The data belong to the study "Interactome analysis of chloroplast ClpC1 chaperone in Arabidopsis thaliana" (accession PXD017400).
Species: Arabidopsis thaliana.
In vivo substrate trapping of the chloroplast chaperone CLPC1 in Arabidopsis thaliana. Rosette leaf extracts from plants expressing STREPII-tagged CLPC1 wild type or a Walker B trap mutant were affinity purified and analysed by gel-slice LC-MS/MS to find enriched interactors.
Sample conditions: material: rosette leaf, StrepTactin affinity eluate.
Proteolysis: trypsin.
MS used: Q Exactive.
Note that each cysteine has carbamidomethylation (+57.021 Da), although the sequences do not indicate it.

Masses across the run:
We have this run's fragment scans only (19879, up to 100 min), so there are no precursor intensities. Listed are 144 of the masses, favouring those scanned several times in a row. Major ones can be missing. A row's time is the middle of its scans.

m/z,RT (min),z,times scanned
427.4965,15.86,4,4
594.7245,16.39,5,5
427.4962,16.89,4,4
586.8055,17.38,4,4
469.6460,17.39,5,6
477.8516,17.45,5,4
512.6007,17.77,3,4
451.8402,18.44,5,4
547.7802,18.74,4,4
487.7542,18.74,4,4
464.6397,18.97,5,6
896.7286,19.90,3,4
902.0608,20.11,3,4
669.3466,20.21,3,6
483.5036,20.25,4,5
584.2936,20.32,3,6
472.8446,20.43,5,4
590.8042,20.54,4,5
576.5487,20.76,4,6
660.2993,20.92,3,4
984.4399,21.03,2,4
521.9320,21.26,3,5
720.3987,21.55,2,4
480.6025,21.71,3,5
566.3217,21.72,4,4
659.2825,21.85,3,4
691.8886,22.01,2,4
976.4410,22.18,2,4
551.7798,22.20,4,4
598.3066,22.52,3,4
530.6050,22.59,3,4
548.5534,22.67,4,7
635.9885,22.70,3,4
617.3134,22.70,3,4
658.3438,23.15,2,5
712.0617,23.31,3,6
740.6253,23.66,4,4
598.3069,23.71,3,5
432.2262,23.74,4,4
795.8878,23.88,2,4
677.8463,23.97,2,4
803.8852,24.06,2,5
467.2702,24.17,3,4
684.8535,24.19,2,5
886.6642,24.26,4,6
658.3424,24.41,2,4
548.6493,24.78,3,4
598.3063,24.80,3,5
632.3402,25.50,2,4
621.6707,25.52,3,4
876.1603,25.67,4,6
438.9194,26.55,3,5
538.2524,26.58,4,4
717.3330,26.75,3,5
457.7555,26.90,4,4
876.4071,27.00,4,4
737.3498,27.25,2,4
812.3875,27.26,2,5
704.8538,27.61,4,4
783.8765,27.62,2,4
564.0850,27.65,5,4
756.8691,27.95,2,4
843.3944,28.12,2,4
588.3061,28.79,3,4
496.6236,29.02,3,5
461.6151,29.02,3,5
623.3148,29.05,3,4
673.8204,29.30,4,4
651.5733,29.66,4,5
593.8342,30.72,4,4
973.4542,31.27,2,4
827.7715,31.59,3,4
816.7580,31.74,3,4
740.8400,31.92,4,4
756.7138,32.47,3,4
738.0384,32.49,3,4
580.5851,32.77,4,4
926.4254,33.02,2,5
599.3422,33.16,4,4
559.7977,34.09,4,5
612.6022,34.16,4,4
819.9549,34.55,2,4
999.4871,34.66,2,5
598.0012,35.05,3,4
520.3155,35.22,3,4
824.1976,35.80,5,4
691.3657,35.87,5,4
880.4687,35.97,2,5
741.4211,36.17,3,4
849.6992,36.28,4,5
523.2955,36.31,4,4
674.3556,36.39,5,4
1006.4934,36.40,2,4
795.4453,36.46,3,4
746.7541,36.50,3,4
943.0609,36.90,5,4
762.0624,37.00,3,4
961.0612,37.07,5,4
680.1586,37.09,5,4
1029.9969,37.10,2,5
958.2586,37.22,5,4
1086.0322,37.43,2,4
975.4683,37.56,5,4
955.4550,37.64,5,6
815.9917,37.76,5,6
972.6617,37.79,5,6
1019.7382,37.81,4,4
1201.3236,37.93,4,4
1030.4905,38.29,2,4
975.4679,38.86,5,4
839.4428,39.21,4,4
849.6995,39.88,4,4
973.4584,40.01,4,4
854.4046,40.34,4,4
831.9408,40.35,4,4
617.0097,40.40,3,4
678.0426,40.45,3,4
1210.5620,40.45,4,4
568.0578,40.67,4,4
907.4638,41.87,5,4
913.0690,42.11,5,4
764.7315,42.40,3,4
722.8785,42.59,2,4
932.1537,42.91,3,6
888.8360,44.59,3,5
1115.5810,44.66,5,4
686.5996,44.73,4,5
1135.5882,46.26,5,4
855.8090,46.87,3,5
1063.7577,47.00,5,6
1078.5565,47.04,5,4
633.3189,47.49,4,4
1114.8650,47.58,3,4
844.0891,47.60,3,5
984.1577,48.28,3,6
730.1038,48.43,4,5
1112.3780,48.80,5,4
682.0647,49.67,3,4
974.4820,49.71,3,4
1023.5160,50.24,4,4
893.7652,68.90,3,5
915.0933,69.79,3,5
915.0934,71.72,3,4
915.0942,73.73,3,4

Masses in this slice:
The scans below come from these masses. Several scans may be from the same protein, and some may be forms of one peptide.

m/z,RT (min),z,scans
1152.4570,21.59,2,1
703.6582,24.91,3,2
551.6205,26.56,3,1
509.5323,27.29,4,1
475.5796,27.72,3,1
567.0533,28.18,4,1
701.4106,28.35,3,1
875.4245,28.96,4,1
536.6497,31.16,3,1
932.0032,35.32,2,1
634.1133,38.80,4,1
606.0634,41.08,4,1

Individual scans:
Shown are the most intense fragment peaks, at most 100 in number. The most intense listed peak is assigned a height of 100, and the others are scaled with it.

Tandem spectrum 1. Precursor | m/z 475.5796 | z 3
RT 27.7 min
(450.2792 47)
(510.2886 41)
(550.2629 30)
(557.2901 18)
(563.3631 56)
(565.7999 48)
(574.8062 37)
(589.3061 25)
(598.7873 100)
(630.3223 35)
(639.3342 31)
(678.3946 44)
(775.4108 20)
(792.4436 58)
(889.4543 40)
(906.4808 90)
Interpreted peaks:
450.2792,y3
510.2886,y8^2+
563.3631,y4
565.7999,y9-18^2+
574.8062,y9^2+
630.3223,y10-18^2+
639.3342,y10^2+
678.3946,y5
775.4108,y6-17
792.4436,y6
889.4543,y7-17
906.4808,y7
Candidate sequences:
1. FEELNNDLFRK: 0.99

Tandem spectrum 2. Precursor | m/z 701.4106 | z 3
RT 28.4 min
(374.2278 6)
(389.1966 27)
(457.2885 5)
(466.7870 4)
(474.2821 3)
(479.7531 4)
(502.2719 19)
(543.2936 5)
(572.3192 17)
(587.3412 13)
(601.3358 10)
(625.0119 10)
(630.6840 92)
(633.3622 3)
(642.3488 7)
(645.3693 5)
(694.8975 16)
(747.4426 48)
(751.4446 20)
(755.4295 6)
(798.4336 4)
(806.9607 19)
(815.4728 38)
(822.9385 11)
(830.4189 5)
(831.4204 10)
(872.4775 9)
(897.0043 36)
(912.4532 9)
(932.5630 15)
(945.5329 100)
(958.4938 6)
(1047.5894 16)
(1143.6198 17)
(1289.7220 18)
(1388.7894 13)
Interpreted peaks:
374.2278,y6^2+
466.7870,y8^2+
502.2719,PYQI internal
601.3358,b5
633.3622,y5-17
645.3693,y11^2+
694.8975,y12^2+
747.4426,y6
751.4446,y13^2+
806.9607,y14-17^2+
815.4728,y14^2+
897.0043,y15^2+
932.5630,y8
945.5329,y16^2+
1047.5894,y9
1289.7220,y11
1388.7894,y12
Candidate sequences:
1. LVPYQIVNKDGKPYIQVK: 0.99

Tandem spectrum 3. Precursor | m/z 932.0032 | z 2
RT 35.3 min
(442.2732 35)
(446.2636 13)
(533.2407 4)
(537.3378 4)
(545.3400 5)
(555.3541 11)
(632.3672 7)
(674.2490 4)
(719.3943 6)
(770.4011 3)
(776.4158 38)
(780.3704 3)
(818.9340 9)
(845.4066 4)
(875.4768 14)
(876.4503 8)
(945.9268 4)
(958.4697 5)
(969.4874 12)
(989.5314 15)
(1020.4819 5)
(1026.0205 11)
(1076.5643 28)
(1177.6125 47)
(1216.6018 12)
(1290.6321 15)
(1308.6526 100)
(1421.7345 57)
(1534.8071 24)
Interpreted peaks: none
Candidate sequences: not identified

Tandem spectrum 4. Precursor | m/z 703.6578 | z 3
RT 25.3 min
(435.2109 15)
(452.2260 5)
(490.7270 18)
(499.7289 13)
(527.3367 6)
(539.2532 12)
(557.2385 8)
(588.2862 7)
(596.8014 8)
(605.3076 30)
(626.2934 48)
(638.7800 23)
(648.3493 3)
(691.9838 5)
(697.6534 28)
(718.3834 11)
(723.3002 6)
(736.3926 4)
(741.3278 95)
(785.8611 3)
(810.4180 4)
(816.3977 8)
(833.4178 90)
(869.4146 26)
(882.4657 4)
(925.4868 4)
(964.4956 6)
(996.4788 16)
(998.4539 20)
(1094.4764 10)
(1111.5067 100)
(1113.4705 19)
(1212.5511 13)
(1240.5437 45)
Interpreted peaks:
435.2109,y7^2+
490.7270,y8-18^2+
499.7289,y8^2+
697.6534,prec-18^3+
869.4146,y7
998.4539,y8
1111.5067,b10
1212.5511,a11
1240.5437,b11
Candidate sequences:
1. GLIGATHDWCEAFDTYPR: 0.60
2. anything else: 0.40

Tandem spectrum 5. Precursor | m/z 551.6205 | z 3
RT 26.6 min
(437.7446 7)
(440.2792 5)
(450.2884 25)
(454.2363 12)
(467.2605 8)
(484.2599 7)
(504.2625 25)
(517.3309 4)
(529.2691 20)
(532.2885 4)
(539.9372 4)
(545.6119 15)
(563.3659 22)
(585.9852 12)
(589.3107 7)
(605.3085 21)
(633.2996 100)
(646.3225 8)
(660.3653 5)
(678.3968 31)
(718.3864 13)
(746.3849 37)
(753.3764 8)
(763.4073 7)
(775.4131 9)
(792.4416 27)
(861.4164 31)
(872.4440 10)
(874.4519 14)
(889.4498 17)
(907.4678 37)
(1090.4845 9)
Compared with scan 1, the neutral mass is about 228.12 Da heavier. Recurring here: that scan's y3, y4, y5 and y6.
Interpreted peaks:
450.2884,y3
454.2363,y7^2+
504.2625,b4
532.2885,DLFR internal
545.6119,prec-18^3+
563.3659,y4
605.3085,a5
633.2996,b5
678.3968,y5
746.3849,b6
775.4131,y6-17
792.4416,y6
861.4164,b7
889.4498,y7-18
907.4678,y7
1090.4845,b9
Candidate sequences:
1. ARFEELN[Deamidated]NDLFRK: 0.99

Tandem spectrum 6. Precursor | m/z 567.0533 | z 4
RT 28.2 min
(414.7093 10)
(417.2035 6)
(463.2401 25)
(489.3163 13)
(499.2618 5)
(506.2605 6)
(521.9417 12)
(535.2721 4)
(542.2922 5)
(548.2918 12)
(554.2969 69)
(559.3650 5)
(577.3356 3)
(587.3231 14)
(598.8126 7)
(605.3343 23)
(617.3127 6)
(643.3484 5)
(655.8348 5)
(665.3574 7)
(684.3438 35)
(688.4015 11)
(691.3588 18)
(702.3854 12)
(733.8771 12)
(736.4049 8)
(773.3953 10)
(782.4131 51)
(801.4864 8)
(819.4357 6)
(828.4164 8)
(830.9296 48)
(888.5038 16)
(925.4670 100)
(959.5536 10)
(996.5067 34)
Interpreted peaks:
414.7093,y6^2+
463.2401,y7^2+
521.9417,y14^3+
554.2969,y15^3+
577.3356,a6
587.3231,b6-18
598.8126,y10^2+
605.3343,b6
655.8348,y11^2+
684.3438,y12^2+
691.3588,y5
702.3854,b7
733.8771,y13^2+
773.3953,y14-18^2+
782.4131,y14^2+
828.4164,y6
830.9296,y15^2+
925.4670,y7
996.5067,y8
Candidate sequences:
1. VGYLTAPPVGNSLAPHSDWKR: 0.99

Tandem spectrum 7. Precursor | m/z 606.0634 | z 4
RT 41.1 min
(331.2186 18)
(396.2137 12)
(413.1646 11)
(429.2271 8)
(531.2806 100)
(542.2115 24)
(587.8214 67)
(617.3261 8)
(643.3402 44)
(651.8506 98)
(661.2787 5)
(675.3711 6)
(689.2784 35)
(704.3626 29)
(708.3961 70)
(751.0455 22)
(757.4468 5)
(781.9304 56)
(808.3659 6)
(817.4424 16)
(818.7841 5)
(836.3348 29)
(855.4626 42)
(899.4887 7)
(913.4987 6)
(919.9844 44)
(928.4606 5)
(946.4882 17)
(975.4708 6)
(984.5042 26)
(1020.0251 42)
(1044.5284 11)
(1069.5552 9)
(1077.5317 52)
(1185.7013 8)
Interpreted peaks:
331.2186,y2
429.2271,y3-17
531.2806,y8^2+
542.2115,PDAEE internal
587.8214,y9^2+
643.3402,y10-17^2+
651.8506,y10^2+
689.2784,PDAEEF internal
708.3961,y11^2+
751.0455,y18^3+
781.9304,y12^2+
817.4424,y6-18
855.4626,y13^2+
919.9844,y14^2+
946.4882,y7-18
984.5042,y15^2+
1020.0251,y16^2+
1044.5284,y8-17
1077.5317,y17^2+
Candidate sequences:
1. GIPDAEEFFLQLPENFKDRR: 0.99

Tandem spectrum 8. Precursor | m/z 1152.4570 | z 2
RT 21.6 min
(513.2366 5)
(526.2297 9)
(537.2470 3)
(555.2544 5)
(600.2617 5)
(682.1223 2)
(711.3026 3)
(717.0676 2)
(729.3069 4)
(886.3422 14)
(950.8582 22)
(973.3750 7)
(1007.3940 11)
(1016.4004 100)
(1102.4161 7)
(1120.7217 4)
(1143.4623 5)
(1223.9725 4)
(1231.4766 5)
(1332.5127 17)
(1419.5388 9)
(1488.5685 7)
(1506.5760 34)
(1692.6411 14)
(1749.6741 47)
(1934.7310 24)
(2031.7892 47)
Interpreted peaks:
513.2366,y4
537.2470,b8-18
555.2544,b8
600.2617,y5
711.3026,y6-18
729.3069,y6
973.3750,y8
1007.3940,y20-18^2+
1016.4004,y20^2+
1102.4161,y9
1143.4623,prec-18^2+
1231.4766,y10
1332.5127,y11
1419.5388,y12
1488.5685,y13-18
1506.5760,y13
1692.6411,y15
1749.6741,y16
1934.7310,y19
2031.7892,y20
Candidate sequences:
1. SGGAPGGAGGESSTEEEDESHDEL: 0.99

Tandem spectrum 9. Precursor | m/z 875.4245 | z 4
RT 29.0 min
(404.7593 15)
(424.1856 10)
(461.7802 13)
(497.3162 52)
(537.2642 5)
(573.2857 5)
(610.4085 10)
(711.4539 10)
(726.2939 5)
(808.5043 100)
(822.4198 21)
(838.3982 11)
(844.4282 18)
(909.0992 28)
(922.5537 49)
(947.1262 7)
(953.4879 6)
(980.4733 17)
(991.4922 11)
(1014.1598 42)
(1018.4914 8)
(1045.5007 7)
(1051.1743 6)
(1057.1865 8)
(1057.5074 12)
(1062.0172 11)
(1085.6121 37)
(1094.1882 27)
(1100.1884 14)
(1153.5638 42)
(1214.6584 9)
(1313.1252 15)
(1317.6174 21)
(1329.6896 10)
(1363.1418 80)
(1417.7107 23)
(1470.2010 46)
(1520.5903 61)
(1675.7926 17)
Interpreted peaks:
404.7593,y7^2+
461.7802,y8^2+
497.3162,y4
610.4085,y5
711.4539,y6
808.5043,y7
838.3982,y15^2+
909.0992,y24^3+
922.5537,y8
980.4733,y26^3+
1014.1598,y27^3+
1085.6121,y9
1214.6584,y10
1329.6896,y11
1363.1418,y24^2+
1470.2010,y26^2+
1675.7926,y15
Candidate sequences:
1. TVEQTTLTEDNRFSTVGSDSDEYNPTLPKPR at M+1: 0.85
2. anything else: 0.15

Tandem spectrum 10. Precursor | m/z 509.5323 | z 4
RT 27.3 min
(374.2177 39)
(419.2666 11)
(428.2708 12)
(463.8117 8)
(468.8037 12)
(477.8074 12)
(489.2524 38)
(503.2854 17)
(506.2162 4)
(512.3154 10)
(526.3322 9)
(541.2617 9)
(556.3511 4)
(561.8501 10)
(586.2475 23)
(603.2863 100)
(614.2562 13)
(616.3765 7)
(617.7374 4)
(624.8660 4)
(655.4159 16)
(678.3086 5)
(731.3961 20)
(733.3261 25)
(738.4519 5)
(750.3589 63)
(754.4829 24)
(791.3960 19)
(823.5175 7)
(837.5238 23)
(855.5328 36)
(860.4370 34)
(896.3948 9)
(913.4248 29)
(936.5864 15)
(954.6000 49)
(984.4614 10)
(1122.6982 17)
Interpreted peaks:
374.2177,y3
419.2666,b8-18^2+
428.2708,b8^2+
468.8037,b9-18^2+
477.8074,b9^2+
489.2524,y4
526.3322,b10^2+
541.2617,y9^2+
556.3511,b5
561.8501,b11^2+
603.2863,y5
655.4159,b6
733.3261,y6-17
750.3589,y6
754.4829,b7
837.5238,b8-18
855.5328,b8
896.3948,y7-17
913.4248,y7
936.5864,b9-18
954.6000,b9
984.4614,y8
1122.6982,b11
Candidate sequences:
1. KIKDAVVTVPAYFNDAQR: 0.99

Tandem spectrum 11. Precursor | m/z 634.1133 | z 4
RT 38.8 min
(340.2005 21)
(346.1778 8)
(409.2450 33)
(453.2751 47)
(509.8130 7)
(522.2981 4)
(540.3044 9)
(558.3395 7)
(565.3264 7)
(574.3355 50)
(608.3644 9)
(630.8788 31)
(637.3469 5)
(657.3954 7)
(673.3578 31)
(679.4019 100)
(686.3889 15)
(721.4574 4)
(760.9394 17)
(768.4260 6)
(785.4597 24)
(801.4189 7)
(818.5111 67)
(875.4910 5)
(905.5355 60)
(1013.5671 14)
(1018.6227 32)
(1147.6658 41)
Interpreted peaks:
346.1778,PTF internal
453.2751,y8^2+
509.8130,y9^2+
522.2981,b5-17
540.3044,PIEIS internal
565.3264,y10-18^2+
574.3355,y10^2+
608.3644,y5
630.8788,y11^2+
673.3578,PTFVLD internal
679.4019,y12^2+
686.3889,b6
721.4574,y6
760.9394,y13^2+
768.4260,b7-17
785.4597,b7
818.5111,y7
905.5355,y8
1013.5671,b9
1018.6227,y9
1147.6658,y10
Candidate sequences:
1. LVQPTFVLDYPIEISPLAKPHR: 0.99

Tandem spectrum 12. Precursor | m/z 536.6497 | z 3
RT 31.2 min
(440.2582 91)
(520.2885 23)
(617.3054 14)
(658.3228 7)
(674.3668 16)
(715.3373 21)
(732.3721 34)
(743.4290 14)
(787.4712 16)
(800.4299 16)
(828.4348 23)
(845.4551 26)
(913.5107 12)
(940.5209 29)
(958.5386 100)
Interpreted peaks:
440.2582,y4
520.2885,y5-17
787.4712,b7
940.5209,b9-18
958.5386,b9
Candidate sequences:
1. LLGKFDLNGIPPAPR: 0.60
2. anything else: 0.40

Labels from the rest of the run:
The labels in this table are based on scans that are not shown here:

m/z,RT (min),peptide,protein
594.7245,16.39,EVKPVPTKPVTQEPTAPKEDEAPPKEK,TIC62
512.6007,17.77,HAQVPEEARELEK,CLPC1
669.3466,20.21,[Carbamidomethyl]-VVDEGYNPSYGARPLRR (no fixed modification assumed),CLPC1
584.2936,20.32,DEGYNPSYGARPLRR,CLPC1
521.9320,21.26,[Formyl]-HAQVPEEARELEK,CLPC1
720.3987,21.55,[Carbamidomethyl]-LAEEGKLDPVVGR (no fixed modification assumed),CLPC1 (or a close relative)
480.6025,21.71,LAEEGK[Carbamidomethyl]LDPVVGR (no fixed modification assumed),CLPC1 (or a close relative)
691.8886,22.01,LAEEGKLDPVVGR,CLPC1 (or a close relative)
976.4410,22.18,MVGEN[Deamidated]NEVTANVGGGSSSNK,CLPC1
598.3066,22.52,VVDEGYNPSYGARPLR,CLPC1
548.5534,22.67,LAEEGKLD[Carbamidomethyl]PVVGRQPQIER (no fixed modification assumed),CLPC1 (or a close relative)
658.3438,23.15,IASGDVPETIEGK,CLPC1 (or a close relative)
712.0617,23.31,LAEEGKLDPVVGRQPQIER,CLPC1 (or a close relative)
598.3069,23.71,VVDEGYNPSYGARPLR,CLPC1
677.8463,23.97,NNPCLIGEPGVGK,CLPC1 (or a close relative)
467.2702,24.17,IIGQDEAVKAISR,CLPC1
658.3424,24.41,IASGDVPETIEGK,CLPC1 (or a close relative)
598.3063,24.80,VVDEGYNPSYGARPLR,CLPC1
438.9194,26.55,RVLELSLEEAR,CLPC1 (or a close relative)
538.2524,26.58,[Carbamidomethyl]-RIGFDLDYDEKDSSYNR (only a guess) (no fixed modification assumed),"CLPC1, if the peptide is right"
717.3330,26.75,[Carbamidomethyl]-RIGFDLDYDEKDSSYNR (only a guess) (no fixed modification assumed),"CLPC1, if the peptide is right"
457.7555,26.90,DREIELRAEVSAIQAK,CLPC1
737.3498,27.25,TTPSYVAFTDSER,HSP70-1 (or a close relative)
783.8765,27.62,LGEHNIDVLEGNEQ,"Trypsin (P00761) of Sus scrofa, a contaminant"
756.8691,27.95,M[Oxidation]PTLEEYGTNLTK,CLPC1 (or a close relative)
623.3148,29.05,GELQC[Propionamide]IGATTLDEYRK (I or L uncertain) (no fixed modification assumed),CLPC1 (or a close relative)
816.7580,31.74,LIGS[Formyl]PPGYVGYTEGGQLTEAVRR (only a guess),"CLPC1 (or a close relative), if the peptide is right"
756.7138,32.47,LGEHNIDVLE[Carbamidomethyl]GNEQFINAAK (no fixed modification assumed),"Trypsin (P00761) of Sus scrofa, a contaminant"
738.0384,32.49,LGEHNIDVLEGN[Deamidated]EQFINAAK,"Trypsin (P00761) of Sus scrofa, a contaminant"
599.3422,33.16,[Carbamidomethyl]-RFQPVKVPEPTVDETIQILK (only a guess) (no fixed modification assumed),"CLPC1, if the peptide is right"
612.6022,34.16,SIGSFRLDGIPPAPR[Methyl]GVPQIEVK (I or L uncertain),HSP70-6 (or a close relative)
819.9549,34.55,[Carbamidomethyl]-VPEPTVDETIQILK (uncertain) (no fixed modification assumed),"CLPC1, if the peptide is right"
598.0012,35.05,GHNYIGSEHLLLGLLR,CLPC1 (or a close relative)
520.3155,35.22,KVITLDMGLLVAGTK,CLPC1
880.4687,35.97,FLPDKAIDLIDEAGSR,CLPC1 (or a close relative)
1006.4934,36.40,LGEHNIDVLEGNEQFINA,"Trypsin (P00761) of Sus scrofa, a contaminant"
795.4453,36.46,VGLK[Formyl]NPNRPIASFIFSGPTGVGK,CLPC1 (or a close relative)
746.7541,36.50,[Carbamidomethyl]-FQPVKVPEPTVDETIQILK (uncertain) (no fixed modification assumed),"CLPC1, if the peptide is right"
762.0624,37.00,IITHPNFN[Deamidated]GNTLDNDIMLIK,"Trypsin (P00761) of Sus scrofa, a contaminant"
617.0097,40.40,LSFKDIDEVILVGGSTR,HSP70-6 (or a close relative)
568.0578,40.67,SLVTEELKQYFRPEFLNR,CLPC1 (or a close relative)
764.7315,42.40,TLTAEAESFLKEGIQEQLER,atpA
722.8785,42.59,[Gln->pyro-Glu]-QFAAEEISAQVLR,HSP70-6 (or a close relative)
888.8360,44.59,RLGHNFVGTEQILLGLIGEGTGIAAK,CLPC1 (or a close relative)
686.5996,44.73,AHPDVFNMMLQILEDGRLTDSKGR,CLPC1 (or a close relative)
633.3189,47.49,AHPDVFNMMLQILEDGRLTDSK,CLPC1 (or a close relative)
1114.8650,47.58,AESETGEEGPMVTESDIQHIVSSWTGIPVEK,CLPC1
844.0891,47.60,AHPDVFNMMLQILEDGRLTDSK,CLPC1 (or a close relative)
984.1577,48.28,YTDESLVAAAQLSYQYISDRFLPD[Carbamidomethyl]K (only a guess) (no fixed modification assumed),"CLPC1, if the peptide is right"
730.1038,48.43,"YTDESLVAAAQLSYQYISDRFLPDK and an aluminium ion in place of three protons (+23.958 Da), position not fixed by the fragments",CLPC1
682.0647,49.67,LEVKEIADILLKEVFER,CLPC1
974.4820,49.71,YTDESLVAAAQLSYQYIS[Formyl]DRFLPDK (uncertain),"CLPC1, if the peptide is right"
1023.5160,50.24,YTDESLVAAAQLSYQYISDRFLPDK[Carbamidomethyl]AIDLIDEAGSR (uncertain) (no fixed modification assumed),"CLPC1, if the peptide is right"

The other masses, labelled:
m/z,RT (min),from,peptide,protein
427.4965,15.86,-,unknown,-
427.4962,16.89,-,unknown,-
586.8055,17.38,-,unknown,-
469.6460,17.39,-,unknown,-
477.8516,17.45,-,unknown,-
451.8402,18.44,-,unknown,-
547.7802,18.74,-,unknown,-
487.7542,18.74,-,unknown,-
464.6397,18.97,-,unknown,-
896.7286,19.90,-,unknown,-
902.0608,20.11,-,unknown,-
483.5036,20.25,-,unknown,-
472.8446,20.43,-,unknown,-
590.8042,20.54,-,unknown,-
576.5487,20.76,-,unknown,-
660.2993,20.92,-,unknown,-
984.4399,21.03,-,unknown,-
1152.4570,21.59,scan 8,SGGAPGGAGGESSTEEEDESHDEL,BIP1
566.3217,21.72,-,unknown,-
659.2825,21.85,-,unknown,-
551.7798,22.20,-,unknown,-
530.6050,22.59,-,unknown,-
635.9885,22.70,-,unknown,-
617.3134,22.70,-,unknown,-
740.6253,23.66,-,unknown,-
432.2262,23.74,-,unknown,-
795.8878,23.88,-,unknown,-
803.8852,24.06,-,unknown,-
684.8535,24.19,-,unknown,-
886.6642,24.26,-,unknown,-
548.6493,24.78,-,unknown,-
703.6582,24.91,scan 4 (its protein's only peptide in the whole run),GLIGATHDWCEAFDTYPR (uncertain),"At5g14430, if the peptide is right (rests on one peptide)"
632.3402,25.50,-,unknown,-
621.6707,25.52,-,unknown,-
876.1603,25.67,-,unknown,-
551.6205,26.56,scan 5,ARFEELN[Deamidated]NDLFRK,BIP1 (or a close relative)
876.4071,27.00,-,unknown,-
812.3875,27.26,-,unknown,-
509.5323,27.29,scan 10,KIKDAVVTVPAYFNDAQR,BIP1 (or a close relative)
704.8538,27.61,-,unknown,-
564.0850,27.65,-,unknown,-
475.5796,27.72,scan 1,FEELNNDLFRK,BIP1 (or a close relative)
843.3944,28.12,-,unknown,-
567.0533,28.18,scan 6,VGYLTAPPVGNSLAPHSDWKR,HLB1
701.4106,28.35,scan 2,LVPYQIVNKDGKPYIQVK,BIP1 (or a close relative)
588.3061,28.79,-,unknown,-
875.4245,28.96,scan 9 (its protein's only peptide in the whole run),TVEQTTLTEDNRFSTVGSDSDEYNPTLPKPR at M+1,PGDH2 (rests on one peptide)
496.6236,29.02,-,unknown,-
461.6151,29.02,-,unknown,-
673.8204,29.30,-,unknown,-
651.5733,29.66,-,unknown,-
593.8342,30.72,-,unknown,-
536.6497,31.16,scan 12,LLGKFDLNGIPPAPR (uncertain),"BIP1, if the peptide is right"
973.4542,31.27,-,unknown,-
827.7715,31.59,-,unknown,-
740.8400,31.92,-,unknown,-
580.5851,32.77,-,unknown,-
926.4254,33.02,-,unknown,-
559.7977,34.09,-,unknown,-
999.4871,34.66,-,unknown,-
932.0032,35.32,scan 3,unknown,-
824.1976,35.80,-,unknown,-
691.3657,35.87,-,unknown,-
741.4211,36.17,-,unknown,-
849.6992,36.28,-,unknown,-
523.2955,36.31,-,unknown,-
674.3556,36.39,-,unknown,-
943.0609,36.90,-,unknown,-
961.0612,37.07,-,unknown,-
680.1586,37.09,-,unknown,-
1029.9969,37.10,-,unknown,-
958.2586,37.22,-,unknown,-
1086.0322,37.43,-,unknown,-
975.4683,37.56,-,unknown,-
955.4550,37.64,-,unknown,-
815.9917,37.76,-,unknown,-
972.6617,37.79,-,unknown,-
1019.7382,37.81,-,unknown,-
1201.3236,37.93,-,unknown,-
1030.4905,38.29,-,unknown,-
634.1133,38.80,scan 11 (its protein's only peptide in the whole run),LVQPTFVLDYPIEISPLAKPHR,OVA5 (rests on one peptide)
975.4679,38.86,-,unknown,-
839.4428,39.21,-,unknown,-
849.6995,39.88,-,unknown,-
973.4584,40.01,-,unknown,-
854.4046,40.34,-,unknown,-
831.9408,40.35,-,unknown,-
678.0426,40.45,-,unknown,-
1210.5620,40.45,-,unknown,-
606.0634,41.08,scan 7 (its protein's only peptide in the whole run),GIPDAEEFFLQLPENFKDRR,At1g02150 (rests on one peptide)
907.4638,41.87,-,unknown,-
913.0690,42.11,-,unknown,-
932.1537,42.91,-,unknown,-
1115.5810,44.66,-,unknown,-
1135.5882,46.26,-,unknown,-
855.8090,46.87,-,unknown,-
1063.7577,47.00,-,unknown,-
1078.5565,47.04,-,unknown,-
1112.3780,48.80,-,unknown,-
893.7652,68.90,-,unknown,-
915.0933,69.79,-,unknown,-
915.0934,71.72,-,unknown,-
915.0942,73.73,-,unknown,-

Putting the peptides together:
- Scans 1, 2, 5, 8 and 10: 5 peptides of Heat shock 70 kDa protein BIP1 (BIP1, Q9LKR3). These scans cover residues 120-137, 170-187, 331-343 and 646-669 of its 669 residues. 4 of the peptides could also come from a close relative. Scan 12 may belong here too.